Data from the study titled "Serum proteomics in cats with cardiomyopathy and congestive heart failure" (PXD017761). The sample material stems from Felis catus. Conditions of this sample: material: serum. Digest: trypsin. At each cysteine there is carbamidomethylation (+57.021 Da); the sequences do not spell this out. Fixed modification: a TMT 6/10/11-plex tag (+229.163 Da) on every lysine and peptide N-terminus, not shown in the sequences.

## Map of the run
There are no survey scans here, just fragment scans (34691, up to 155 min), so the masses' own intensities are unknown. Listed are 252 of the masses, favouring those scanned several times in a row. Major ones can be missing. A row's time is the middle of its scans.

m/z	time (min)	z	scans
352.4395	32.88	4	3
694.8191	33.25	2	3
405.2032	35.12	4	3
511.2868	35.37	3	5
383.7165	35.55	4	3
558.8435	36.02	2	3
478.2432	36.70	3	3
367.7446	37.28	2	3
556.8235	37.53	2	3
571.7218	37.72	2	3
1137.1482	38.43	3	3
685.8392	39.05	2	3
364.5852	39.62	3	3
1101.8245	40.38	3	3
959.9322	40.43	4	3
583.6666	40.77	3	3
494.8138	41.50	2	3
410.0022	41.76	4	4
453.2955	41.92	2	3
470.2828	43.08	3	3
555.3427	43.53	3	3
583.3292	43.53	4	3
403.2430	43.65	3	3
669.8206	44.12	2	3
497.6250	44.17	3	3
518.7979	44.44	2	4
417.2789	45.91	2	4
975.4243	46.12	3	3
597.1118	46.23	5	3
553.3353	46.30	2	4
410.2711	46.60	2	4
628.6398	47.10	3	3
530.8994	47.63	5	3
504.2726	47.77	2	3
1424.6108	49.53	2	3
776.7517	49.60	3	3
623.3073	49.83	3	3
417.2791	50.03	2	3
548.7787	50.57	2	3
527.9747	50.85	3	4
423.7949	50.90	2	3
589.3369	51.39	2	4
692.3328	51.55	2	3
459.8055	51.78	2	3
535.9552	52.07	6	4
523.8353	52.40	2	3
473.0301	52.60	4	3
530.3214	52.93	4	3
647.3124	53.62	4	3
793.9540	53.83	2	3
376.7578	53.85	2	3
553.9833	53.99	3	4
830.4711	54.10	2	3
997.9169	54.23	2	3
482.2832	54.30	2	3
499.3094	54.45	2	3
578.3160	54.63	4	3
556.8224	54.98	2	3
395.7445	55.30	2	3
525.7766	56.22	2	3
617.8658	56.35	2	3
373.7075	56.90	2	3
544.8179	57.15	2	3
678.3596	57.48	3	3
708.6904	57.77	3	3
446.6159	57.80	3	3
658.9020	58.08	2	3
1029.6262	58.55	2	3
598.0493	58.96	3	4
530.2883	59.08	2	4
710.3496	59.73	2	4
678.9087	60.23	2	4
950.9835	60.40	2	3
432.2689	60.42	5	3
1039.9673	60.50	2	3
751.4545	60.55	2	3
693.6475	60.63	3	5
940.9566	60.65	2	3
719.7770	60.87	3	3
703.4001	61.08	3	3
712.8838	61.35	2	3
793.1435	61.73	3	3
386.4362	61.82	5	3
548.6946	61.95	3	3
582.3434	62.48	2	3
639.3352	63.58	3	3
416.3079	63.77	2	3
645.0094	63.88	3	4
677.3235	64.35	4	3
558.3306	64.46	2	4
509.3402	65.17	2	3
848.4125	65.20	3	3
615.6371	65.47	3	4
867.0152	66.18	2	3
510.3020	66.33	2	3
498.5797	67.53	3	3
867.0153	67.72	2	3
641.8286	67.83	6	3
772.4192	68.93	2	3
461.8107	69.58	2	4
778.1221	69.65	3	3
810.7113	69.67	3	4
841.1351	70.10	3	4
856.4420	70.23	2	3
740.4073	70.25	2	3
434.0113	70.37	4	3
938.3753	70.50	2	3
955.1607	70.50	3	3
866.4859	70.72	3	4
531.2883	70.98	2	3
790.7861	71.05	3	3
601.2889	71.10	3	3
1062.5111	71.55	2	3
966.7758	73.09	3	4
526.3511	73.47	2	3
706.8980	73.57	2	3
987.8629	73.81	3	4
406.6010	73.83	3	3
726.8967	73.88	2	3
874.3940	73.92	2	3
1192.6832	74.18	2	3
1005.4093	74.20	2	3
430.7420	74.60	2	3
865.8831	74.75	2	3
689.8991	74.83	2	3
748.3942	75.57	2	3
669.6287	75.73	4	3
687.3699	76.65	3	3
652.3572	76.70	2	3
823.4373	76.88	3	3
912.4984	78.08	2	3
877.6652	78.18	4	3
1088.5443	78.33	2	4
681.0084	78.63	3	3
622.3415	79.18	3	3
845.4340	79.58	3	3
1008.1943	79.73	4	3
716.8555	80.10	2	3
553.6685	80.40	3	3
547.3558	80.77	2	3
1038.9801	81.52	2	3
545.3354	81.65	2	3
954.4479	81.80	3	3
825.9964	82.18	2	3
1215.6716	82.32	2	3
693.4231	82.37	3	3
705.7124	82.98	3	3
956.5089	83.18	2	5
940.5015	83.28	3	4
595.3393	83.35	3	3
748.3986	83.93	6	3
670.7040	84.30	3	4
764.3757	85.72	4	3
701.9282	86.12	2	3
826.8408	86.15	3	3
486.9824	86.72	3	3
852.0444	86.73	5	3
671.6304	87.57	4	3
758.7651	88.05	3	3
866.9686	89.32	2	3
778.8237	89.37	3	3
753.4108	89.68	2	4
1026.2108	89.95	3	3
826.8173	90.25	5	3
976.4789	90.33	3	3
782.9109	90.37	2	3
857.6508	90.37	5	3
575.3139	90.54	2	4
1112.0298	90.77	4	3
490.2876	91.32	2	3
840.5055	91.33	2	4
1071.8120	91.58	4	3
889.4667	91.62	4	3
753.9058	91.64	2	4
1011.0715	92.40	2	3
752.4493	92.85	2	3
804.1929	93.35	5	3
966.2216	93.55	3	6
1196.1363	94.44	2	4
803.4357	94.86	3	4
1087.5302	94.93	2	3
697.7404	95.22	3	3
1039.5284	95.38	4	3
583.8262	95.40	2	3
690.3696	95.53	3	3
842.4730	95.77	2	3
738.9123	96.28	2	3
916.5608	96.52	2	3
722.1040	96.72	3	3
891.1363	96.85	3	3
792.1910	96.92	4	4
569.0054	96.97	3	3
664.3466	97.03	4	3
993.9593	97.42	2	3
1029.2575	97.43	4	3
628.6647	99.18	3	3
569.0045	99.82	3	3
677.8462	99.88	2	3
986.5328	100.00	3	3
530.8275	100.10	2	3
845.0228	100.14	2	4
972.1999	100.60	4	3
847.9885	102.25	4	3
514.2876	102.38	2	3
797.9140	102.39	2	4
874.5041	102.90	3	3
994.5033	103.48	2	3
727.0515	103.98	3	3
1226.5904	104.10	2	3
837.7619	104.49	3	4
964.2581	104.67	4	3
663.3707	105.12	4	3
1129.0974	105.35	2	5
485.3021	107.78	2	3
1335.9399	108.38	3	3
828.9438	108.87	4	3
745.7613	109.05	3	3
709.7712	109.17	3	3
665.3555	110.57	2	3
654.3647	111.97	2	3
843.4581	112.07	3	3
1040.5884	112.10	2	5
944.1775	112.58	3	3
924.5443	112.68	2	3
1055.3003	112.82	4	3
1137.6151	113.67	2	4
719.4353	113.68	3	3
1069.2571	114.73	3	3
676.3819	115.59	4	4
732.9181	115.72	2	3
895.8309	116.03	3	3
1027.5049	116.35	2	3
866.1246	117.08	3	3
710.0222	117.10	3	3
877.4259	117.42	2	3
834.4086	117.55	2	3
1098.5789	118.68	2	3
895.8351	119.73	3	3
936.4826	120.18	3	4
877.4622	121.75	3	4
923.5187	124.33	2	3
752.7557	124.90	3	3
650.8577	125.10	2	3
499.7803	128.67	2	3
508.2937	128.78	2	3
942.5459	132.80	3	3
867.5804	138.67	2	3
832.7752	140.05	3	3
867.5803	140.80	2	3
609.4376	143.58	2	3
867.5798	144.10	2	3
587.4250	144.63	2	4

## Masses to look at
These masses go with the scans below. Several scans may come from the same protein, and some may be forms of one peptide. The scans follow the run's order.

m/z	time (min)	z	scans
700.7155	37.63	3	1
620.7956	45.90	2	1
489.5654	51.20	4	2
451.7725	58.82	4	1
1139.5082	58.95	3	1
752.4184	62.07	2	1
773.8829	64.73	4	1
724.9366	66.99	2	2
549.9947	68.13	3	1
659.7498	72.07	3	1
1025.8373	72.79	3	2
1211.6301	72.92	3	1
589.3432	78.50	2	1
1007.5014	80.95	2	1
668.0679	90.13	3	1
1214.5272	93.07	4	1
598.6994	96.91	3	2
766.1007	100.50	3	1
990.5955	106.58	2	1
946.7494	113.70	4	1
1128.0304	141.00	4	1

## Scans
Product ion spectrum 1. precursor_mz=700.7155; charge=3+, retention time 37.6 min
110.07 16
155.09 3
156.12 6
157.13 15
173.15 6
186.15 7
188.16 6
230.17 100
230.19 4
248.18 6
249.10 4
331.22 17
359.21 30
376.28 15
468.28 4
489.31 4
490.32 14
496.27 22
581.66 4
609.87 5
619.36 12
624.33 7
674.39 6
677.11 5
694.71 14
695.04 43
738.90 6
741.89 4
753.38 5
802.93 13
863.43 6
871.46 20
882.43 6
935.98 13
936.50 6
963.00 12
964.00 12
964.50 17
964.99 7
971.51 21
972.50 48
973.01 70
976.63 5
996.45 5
Top candidate: EHQEENQKENK (almost certain, 99%)
Source protein: Alpha-1-acid glycoprotein (ORM1, A0ABI7WZE4)
Peak assignments: imm H at 110.07, whole tag at 230.17, a1 at 331.22, b1 at 359.21, y1 at 376.28, a2 at 468.28, y2 at 490.32, b2 at 496.27, y6^2 at 609.87, y3 at 619.36, b3 at 624.33, y7^2 at 674.39, precursor-H2O^3 at 694.71, precursor-NH3^3 at 695.04, y8^2 at 738.90, b4 at 753.38, y9^2 at 802.93, y10^2 at 871.46, b5 at 882.43, y4 at 976.63, b6 at 996.45

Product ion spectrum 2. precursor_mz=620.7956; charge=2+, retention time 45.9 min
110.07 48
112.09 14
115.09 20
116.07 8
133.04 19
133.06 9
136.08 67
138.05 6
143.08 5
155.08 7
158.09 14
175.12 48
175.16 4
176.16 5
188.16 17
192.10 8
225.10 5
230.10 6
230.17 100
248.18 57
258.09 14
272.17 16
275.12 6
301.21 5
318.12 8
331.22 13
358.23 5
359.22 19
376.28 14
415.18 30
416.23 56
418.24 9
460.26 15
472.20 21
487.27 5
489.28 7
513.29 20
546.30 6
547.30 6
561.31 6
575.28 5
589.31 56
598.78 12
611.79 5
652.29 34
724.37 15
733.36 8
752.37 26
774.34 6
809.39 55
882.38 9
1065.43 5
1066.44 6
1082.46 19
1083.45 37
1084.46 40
Top candidate: ETEYGPCR (almost certain, 98%)
Source protein: Insulin-like growth factor-binding protein 3 (IGFBP3, A0ABI7X3Y3)
Peak assignments: imm R-NH3 at 112.09, imm C(cam) at 133.04, imm Y at 136.08, y1-NH3 at 158.09, y1 at 175.12, whole tag at 230.17, y2-NH3 at 318.12, a1 at 331.22, b1 at 359.22, y3-NH3 at 415.18, b2 at 460.26, y4-NH3 at 472.20, a3 at 561.31, b3 at 589.31, precursor-H2O^2 at 611.79, y5 at 652.29, a4 at 724.37, b4 at 752.37, b5 at 809.39, y7 at 882.38

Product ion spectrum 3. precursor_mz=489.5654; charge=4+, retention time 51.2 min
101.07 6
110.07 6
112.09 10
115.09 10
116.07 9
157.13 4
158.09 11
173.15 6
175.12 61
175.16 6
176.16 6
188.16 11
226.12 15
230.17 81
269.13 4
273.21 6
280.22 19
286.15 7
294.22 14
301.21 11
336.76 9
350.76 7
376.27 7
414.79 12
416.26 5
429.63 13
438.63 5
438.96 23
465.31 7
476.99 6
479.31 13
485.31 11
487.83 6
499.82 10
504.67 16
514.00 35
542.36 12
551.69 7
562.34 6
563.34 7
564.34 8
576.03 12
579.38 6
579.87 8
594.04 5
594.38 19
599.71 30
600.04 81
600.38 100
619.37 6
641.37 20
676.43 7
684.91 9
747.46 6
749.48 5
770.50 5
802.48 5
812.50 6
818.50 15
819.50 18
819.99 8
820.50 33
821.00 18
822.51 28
Top candidate: KLQEKPQIQR (almost certain, 99%)
Source protein: Pregnancy zone protein-like (PZP, A0ABI7YCX2)
Peak assignments: imm Q at 101.07, imm R-NH3 at 112.09, y1-NH3 at 158.09, y1 at 175.12, whole tag at 230.17, y2-NH3 at 286.15, b1^2 at 294.22, b2^2 at 350.76, b3^2 at 414.79, y3 at 416.26, b5^3 at 438.96, b4^2 at 479.31, precursor-NH3^4 at 485.31, y6^2 at 499.82, b7^3 at 514.00, b8^3 at 551.69, y7^2 at 564.34, b9^3 at 594.38, y5 at 641.37, y9^2 at 684.91, b7^2 at 770.50

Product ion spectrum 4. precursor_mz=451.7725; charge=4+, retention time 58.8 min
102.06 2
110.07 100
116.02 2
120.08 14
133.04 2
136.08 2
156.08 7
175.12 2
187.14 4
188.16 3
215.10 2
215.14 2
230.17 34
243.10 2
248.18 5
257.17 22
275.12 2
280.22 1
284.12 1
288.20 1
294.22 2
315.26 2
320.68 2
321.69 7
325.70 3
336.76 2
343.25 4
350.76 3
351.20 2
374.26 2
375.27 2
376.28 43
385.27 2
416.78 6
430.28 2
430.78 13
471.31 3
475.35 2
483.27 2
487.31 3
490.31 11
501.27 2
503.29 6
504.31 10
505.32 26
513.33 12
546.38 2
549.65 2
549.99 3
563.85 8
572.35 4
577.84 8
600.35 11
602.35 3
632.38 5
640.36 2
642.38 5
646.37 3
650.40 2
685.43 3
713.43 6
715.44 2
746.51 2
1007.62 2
Top candidate: KLCFFHHK (almost certain, 99%)
Source protein: Albumin domain-containing protein (AFM, A0ABI7XHI1)
Peak assignments: imm H at 110.07, imm F at 120.08, imm C(cam) at 133.04, whole tag at 230.17, y2^2 at 257.17, internal HH at 275.12, b1^2 at 294.22, y3^2 at 325.70, b2^2 at 350.76, y1 at 376.28, b3^2 at 430.78, b4^2 at 504.31, y2 at 513.33, b5^2 at 577.84, b6^2 at 646.37, y3 at 650.40, b4 at 1007.62

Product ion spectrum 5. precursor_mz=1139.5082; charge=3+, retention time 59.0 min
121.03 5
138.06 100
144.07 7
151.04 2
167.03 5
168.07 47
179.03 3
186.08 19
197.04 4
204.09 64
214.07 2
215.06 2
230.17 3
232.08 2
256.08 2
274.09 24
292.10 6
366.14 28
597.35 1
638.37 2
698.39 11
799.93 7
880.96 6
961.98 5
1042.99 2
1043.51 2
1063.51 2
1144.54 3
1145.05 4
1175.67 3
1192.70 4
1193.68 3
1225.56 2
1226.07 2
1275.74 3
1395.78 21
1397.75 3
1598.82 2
Top candidate: not identified

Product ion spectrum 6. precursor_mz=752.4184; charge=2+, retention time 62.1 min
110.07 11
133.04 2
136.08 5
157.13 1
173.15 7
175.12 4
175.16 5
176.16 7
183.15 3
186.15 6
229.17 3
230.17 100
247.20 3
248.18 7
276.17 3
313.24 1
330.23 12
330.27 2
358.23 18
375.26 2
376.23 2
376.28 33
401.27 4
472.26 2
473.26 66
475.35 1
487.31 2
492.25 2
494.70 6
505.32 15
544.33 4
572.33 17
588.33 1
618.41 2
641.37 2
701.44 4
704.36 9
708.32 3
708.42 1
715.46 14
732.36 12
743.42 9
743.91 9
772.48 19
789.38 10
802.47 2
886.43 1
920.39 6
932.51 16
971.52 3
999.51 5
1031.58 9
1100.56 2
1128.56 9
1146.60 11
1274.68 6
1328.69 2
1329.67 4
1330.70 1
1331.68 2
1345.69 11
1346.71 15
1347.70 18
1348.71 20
Top candidate: QDVCGPLEK (almost certain, 99%)
Source protein: Alpha-1-acid glycoprotein (ORM1, A0ABI7WZE4)
Peak assignments: imm C(cam) at 133.04, whole tag at 230.17, a1 at 330.23, b1 at 358.23, y1 at 376.28, b2 at 473.26, y2-H2O at 487.31, y2 at 505.32, a3 at 544.33, b3 at 572.33, y3 at 618.41, a4 at 704.36, y4 at 715.46, b4 at 732.36, precursor-H2O^2 at 743.42, precursor-NH3^2 at 743.91, y5 at 772.48, b5 at 789.38, b6 at 886.43, y6 at 932.51, a7 at 971.52, b7 at 999.51, y7 at 1031.58, a8 at 1100.56, b8 at 1128.56, y8 at 1146.60

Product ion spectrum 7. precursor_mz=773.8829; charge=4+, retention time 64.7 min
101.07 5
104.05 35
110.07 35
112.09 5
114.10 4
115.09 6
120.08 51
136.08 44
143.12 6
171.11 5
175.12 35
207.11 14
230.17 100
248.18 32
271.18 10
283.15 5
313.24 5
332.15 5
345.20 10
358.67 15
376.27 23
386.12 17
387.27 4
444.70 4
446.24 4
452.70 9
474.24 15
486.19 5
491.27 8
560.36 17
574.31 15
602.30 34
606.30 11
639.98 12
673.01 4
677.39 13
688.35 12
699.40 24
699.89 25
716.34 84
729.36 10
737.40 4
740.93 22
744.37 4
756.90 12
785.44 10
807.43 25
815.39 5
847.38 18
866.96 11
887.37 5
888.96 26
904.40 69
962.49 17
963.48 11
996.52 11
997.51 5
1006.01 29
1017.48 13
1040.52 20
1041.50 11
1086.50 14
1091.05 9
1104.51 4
Top candidate: DEQNMGLSFYTDKPQATQEQM[Oxidation]R selected as M+1 (highly likely, 85%); else DEQNMGLSFYTDKP[Oxidation]QATQEQMR selected as M+1 (less likely, 5%)
Source protein: Alpha-1-acid glycoprotein (ORM1, A0ABI7WZE4)
Peak assignments (best match): imm Q at 101.07, imm M at 104.05, imm R-NH3 at 112.09, imm F at 120.08, imm Y at 136.08, y1 at 175.12, whole tag at 230.17, b1 at 345.20, a2 at 446.24, b2 at 474.24, a3 at 574.31, b3 at 602.30, a4 at 688.35, b4 at 716.34, internal YTDK at 737.40, b5 at 847.38, b6-NH3 at 887.37, b6 at 904.40, b7 at 1017.48, y9-CH4SO at 1040.52, b8-H2O at 1086.50, b8 at 1104.51

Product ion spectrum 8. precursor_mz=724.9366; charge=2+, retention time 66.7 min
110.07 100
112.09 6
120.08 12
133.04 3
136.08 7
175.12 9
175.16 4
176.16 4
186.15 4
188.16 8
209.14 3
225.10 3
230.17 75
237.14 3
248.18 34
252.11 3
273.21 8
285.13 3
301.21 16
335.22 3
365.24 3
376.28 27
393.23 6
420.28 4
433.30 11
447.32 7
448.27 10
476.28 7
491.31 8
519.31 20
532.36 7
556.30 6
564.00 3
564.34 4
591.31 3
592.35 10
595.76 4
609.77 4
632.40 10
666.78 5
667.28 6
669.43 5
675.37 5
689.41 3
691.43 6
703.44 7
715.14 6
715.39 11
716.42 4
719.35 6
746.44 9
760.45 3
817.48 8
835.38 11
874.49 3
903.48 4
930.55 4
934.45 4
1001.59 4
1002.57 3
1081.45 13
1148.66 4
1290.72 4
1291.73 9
Top candidate: AFALAGNQAK (almost certain, 99%)
Source protein: Pregnancy zone protein-like (PZP, A0ABI7YCX2)
Peak assignments: imm F at 120.08, whole tag at 230.17, a1 at 273.21, b1 at 301.21, y1 at 376.28, a2 at 420.28, y2 at 447.32, b2 at 448.27, a3 at 491.31, b3 at 519.31, b4 at 632.40, y4 at 689.41, b5 at 703.44, precursor-NH3^2 at 716.42, y5 at 746.44, b6 at 760.45, y6 at 817.48, b7 at 874.49, y7 at 930.55, y8 at 1001.59, b8 at 1002.57, y9 at 1148.66

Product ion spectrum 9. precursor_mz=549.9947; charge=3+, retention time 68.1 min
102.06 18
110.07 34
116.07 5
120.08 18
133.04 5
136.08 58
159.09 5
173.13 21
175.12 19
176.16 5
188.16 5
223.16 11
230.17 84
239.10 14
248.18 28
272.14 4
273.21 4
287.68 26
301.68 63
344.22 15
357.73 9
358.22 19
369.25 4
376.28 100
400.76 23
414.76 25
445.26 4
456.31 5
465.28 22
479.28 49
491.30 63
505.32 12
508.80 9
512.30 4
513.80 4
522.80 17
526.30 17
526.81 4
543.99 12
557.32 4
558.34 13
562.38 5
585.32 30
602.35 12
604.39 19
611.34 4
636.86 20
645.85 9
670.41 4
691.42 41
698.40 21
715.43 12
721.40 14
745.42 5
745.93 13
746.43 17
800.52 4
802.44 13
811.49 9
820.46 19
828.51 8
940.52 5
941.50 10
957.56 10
Top candidate: RSELLESLDK (almost certain, 99%)
Source protein: Pregnancy zone protein-like (PZP, A0ABI7YCX2)
Peak assignments: imm E at 102.06, whole tag at 230.17, b3^2 at 301.68, b4^2 at 358.22, y1 at 376.28, b5^2 at 414.76, b6^2 at 479.28, y2 at 491.30, b7-H2O^2 at 513.80, b7^2 at 522.80, precursor-H2O^3 at 543.99, b3-NH3 at 585.32, b3 at 602.35, y3 at 604.39, b9^2 at 636.86, y4 at 691.42, b4-NH3 at 698.40, b4 at 715.43, a5 at 800.52, b5-NH3 at 811.49, y5 at 820.46, b5 at 828.51, b6 at 957.56

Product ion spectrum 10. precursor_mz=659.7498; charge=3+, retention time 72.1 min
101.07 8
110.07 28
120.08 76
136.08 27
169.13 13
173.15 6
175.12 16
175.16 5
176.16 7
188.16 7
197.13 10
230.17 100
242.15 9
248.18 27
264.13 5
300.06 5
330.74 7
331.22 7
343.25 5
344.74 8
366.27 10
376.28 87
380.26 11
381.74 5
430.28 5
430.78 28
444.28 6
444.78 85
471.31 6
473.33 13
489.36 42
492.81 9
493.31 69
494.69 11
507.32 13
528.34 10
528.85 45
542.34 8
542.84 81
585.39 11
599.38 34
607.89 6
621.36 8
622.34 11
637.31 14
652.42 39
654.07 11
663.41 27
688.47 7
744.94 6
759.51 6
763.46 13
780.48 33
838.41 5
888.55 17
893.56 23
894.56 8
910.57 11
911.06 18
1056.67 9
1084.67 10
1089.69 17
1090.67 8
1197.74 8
Top candidate: TKAEPVIQYLK (almost certain, 99%)
Source protein: Albumin domain-containing protein (AFM, A0ABI7XHI1)
Peak assignments: imm Q at 101.07, imm Y at 136.08, internal PV-CO at 169.13, internal PV at 197.13, whole tag at 230.17, internal IQ at 242.15, b1 at 331.22, b2^2 at 344.74, y1 at 376.28, b3^2 at 380.26, b4^2 at 444.78, y2 at 489.36, b5^2 at 493.31, b6^2 at 542.84, b7^2 at 599.38, y3 at 652.42, precursor-NH3^3 at 654.07, b8^2 at 663.41, b2 at 688.47, b9^2 at 744.94, b3 at 759.51, y4-NH3 at 763.46, y4 at 780.48, b4 at 888.55, y5 at 893.56, b6 at 1084.67, y7 at 1089.69

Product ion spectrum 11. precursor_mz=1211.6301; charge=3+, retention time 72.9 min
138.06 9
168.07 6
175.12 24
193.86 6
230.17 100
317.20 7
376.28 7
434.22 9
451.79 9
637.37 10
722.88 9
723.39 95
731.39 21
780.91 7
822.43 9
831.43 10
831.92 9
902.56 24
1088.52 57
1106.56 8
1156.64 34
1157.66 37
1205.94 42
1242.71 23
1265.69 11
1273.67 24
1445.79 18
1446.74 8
Top candidate: SLKDEQNMGLSFYTDKPQATQEQMR (highly likely, 90%)
Source protein: Alpha-1-acid glycoprotein (ORM1, A0ABI7WZE4)
Peak assignments: y1 at 175.12, whole tag at 230.17, b1 at 317.20, y3 at 434.22, b4^2 at 451.79, b7^2 at 637.37, b9-NH3^2 at 722.88, y10^2 at 723.39, b9^2 at 731.39, y11^2 at 780.91, b11-H2O^2 at 822.43, y12^2 at 831.43, b4 at 902.56, y9 at 1088.52, y17-NH3^2 at 1106.56, precursor-NH3^3 at 1205.94, y10 at 1445.79

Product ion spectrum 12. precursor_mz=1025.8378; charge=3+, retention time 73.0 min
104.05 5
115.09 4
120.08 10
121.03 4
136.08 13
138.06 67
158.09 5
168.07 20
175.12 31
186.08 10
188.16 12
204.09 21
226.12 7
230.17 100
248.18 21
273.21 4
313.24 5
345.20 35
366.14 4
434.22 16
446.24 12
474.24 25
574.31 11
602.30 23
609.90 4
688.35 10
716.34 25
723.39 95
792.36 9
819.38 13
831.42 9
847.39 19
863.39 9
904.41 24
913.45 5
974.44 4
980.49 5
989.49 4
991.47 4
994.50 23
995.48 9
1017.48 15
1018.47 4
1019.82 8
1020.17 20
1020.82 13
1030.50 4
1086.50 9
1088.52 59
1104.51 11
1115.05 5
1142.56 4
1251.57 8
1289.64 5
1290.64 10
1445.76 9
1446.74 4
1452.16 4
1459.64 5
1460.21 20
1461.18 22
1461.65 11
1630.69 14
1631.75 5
Compared with scan 11, this peptide measures about 557.38 Da lighter. Recurring here: scan 11's y1, y3, y9, y10, y10^2 and y12^2.
Top candidate: DEQNMGLSFYTDKPQATQEQMR (almost certain, 99%)
Source protein: Alpha-1-acid glycoprotein (ORM1, A0ABI7WZE4)
Peak assignments: imm M at 104.05, imm F at 120.08, imm Y at 136.08, y1-NH3 at 158.09, y1 at 175.12, internal PQ at 226.12, whole tag at 230.17, b1 at 345.20, y3 at 434.22, a2 at 446.24, b2 at 474.24, a3 at 574.31, b3 at 602.30, a4 at 688.35, b4 at 716.34, y10^2 at 723.39, y6 at 792.36, a5 at 819.38, y12^2 at 831.42, b5 at 847.39, y7 at 863.39, b6 at 904.41, y8-NH3 at 974.44, a7 at 989.49, y8 at 991.47, b13^2 at 994.50, b7 at 1017.48, precursor-H2O^3 at 1019.82, precursor-NH3^3 at 1020.17, b8-H2O at 1086.50, y9 at 1088.52, b8 at 1104.51, y17^2 at 1115.05, b16^2 at 1142.56, b9 at 1251.57, y10 at 1445.76, b12 at 1630.69

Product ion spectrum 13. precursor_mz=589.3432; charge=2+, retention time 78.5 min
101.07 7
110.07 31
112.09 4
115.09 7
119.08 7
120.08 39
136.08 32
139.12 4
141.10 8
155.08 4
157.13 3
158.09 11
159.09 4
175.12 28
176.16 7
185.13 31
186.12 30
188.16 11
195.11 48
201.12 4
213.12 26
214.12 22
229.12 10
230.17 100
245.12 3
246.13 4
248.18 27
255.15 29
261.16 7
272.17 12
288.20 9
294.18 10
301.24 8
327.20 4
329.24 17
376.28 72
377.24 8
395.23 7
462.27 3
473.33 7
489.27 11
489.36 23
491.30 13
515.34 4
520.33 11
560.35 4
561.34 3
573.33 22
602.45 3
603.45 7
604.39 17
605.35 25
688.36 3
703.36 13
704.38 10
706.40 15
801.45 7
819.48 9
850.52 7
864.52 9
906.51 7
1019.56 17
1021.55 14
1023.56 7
Top candidate: FLDTLSPR (almost certain, 99%)
Source protein: Insulin-like growth factor-binding protein 3 (IGFBP3, A0ABI7X3Y3)
Peak assignments: imm R-NH3 at 112.09, imm F at 120.08, y1-NH3 at 158.09, y1 at 175.12, whole tag at 230.17, y2-NH3 at 255.15, y2 at 272.17, b1 at 377.24, y5 at 573.33, b3 at 605.35, y6 at 688.36, b4 at 706.40, y7 at 801.45, b5 at 819.48, b6 at 906.51

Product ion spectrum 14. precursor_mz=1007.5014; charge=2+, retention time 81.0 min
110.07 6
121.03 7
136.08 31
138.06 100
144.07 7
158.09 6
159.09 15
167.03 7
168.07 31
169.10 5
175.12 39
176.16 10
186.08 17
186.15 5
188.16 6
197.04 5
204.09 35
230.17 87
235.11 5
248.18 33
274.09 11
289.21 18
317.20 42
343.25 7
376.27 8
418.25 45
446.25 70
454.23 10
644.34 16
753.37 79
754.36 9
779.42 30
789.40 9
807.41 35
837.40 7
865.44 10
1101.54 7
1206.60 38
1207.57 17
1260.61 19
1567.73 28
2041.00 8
Top candidate: SEPTYPAAVDWSAYAR selected as M+1 (highly likely, 85%)
Source protein: CN hydrolase domain-containing protein (VNN1, A0ABI7XBF9)
Peak assignments: imm Y at 136.08, y1-NH3 at 158.09, imm W at 159.09, internal PA at 169.10, y1 at 175.12, whole tag at 230.17, internal AY at 235.11, a1 at 289.21, b1 at 317.20, a2 at 418.25, b2 at 446.25, internal PAAVD at 454.23, b4 at 644.34, y6 at 753.37, b5-H2O at 789.40, b5 at 807.41, y11 at 1206.60, b10 at 1260.61, y14 at 1567.73

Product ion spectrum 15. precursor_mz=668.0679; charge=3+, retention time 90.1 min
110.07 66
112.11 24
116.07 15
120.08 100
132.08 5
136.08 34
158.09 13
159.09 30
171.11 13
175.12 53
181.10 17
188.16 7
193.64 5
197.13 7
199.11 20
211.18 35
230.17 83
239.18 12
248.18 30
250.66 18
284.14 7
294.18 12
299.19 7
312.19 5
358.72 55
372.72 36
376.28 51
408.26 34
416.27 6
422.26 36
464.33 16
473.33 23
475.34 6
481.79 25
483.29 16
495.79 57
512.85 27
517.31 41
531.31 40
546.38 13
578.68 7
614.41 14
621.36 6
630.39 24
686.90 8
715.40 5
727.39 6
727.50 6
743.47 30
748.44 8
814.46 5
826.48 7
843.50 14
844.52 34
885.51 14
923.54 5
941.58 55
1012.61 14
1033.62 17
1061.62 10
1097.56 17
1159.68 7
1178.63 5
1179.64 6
Top candidate: RNPFVFAPTLLTVAAR (almost certain, 99%)
Source protein: Albumin domain-containing protein (AFM, A0ABI7XHI1)
Peak assignments: imm F at 120.08, y1-NH3 at 158.09, internal VA at 171.11, y1 at 175.12, internal PT-H2O at 181.10, b1^2 at 193.64, internal PT at 199.11, whole tag at 230.17, b2^2 at 250.66, internal PTL-H2O at 294.18, b3^2 at 299.19, internal PTL at 312.19, b4^2 at 372.72, y4 at 416.27, b5^2 at 422.26, b2-NH3 at 483.29, b6^2 at 495.79, y5 at 517.31, b7^2 at 531.31, b9-H2O^2 at 621.36, y6 at 630.39, b10^2 at 686.90, y7 at 743.47, b5-NH3 at 826.48, b5 at 843.50, y8 at 844.52, y9 at 941.58, y10 at 1012.61, a7 at 1033.62, b7 at 1061.62, y11 at 1159.68

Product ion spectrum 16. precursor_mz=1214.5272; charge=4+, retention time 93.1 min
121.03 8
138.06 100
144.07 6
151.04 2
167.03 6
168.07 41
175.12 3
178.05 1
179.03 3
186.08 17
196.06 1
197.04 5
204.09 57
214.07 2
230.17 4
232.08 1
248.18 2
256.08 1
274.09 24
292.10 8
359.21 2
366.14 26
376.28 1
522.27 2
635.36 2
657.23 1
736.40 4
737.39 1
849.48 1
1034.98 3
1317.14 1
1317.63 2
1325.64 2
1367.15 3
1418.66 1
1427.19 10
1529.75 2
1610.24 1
Top candidate: no confident match

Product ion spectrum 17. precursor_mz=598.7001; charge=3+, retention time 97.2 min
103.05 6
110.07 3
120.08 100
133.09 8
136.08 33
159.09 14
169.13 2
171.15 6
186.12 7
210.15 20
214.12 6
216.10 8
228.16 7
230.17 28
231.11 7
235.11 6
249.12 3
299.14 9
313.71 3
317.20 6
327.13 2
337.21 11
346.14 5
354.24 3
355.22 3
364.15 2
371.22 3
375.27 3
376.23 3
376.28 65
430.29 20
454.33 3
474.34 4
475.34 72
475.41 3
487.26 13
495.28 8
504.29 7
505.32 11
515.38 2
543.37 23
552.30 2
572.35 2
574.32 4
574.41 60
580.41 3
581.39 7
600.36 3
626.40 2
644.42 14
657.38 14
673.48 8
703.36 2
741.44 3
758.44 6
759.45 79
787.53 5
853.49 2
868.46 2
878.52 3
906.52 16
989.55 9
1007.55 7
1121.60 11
Top candidate: SLLTDFTNVVVK (almost certain, 99%)
Source protein: Albumin domain-containing protein (AFM, A0ABI7XHI1)
Peak assignments: imm F at 120.08, internal NV-CO at 186.12, internal NV at 214.12, internal TN at 216.10, whole tag at 230.17, internal FT-H2O at 231.11, internal FT at 249.12, b1 at 317.20, internal TDF-H2O at 346.14, internal TDF at 364.15, y1 at 376.28, b2 at 430.29, y2 at 475.34, a3 at 515.38, b3 at 543.37, y3 at 574.41, b4-H2O at 626.40, b4 at 644.42, y4 at 673.48, b5-H2O at 741.44, b5 at 759.45, y5 at 787.53, a6 at 878.52, b6 at 906.52, b7-H2O at 989.55, b8 at 1121.60

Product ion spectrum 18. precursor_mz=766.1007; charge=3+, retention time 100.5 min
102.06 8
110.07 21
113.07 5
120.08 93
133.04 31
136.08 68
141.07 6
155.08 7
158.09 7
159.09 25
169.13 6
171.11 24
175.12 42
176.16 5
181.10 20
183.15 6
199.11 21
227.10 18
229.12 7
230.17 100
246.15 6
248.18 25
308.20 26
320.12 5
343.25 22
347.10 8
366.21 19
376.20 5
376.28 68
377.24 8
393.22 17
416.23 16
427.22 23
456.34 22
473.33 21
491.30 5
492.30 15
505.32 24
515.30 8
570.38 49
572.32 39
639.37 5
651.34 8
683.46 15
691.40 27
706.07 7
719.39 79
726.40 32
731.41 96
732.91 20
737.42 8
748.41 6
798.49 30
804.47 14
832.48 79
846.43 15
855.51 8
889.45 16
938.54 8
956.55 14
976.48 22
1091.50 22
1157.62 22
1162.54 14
Top candidate: ADVGFLPPLPTLDPEEK (almost certain, 99%)
Source protein: Albumin domain-containing protein (AFM, A0ABI7XHI1)
Peak assignments: imm E at 102.06, imm F at 120.08, whole tag at 230.17, internal LPP at 308.20, y4^2 at 366.21, y1 at 376.28, b2 at 416.23, internal PTLD at 427.22, y2 at 505.32, b3 at 515.30, b4 at 572.32, a5 at 691.40, b5 at 719.39, y4 at 731.41, y11^2 at 732.91, b6 at 832.48, y5 at 846.43, y8 at 1157.62

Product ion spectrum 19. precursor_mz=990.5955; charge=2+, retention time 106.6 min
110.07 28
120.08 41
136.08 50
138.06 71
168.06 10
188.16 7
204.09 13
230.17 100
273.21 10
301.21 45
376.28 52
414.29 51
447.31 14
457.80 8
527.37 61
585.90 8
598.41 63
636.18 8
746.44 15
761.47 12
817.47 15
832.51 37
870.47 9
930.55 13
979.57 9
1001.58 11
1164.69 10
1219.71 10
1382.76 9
Relative to scan 8, this peptide measures about 531.32 Da heavier. The peaks in common include that scan's b1, y1, y2, y5, y6, y7 and y8. Shifted by that mass: that scan's b2 to 979.57 (b7 here).
Top candidate: ALLAYAFALAGNQAK (highly likely, 90%)
Source protein: Pregnancy zone protein-like (PZP, A0ABI7YCX2)
Peak assignments: imm F at 120.08, imm Y at 136.08, whole tag at 230.17, a1 at 273.21, b1 at 301.21, y1 at 376.28, b2 at 414.29, y2 at 447.31, b3 at 527.37, b4 at 598.41, y5 at 746.44, b5 at 761.47, y6 at 817.47, b6 at 832.51, y7 at 930.55, b7 at 979.57, y8 at 1001.58, y10 at 1219.71, y11 at 1382.76

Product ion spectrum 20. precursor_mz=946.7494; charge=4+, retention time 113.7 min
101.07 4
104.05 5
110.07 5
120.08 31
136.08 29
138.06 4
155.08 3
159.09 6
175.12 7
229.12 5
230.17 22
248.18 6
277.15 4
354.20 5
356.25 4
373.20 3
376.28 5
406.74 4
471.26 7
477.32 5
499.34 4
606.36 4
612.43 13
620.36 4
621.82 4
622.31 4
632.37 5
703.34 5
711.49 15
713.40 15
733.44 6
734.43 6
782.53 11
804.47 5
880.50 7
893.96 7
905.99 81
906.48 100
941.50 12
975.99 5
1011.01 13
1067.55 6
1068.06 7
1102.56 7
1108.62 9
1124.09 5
Top candidate: APSVEVEMTSYLLLAYLTARPTPSSEDLSVASR selected as M+1 (highly likely, 90%)
Source protein: Pregnancy zone protein-like (PZP, A0ABI7YCX2)
Peak assignments: imm M at 104.05, imm Y at 136.08, y1 at 175.12, whole tag at 230.17, y6 at 632.37, b5 at 713.40, y17^2 at 893.96, b7 at 941.50, y19^2 at 1011.01, y20^2 at 1067.55, y21^2 at 1124.09

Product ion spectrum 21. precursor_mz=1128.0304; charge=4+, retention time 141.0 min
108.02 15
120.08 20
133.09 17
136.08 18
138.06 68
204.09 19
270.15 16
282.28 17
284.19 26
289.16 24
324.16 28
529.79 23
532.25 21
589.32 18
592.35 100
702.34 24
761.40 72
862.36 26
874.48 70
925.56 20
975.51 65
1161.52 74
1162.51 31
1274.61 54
Top candidate: EMVTALTTCCTLSEEFACVDNLMDLVLGELCGINENR selected as M+2 (about even, 55%)
Source protein: Albumin domain-containing protein (AFM, A0ABI7XHI1), if the peptide is right
Peak assignments: imm F at 120.08, y2 at 289.16, y4 at 532.25, b3 at 589.32, y6 at 702.34, b5 at 761.40, y7 at 862.36, b6 at 874.48, b7 at 975.51, y10 at 1161.52, y11 at 1274.61

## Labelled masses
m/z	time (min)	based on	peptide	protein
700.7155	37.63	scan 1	EHQEENQKENK	ORM1
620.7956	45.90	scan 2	ETEYGPCR	IGFBP3
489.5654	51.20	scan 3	KLQEKPQIQR	PZP
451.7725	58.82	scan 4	KLCFFHHK	AFM
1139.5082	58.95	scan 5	unknown	-
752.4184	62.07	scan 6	QDVCGPLEK	ORM1
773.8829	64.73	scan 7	DEQNMGLSFYTDKPQATQEQM[Oxidation]R selected as M+1 (site uncertain)	ORM1
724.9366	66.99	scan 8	AFALAGNQAK	PZP
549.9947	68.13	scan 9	RSELLESLDK	PZP
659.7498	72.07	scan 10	TKAEPVIQYLK	AFM
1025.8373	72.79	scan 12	DEQNMGLSFYTDKPQATQEQMR	ORM1
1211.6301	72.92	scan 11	SLKDEQNMGLSFYTDKPQATQEQMR	ORM1
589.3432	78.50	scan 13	FLDTLSPR	IGFBP3
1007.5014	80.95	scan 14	SEPTYPAAVDWSAYAR selected as M+1	VNN1
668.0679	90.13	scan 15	RNPFVFAPTLLTVAAR	AFM
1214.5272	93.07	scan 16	unknown	-
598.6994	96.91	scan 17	SLLTDFTNVVVK	AFM
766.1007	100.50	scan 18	ADVGFLPPLPTLDPEEK	AFM
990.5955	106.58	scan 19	ALLAYAFALAGNQAK	PZP
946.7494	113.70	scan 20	APSVEVEMTSYLLLAYLTARPTPSSEDLSVASR selected as M+1	PZP
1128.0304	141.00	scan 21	EMVTALTTCCTLSEEFACVDNLMDLVLGELCGINENR selected as M+2 (uncertain)	AFM, if the peptide is right

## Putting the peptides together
- Scans 1, 6, 7, 11 and 12: 4 peptides of Alpha-1-acid glycoprotein (ORM1, A0ABI7WZE4). These scans cover residues 133-157 and 180-199 of its 201 residues.
- Scans 2 and 13: 2 peptides of Insulin-like growth factor-binding protein 3 (IGFBP3, A0ABI7X3Y3). These scans cover residues 209-216 and 228-235 of its 293 residues.
- Scans 3, 8, 9, 19 and 20: 5 peptides of Pregnancy zone protein-like (PZP, A0ABI7YCX2). These scans cover residues 1156-1180, 1209-1241 and 1407-1416 of its 1485 residues.
- Scans 4, 10, 15, 17 and 18: 5 peptides of Albumin domain-containing protein (AFM, A0ABI7XHI1). These scans cover residues 122-129, 131-147, 169-184, 204-214 and 568-579 of its 601 residues. Scan 21 may belong here too.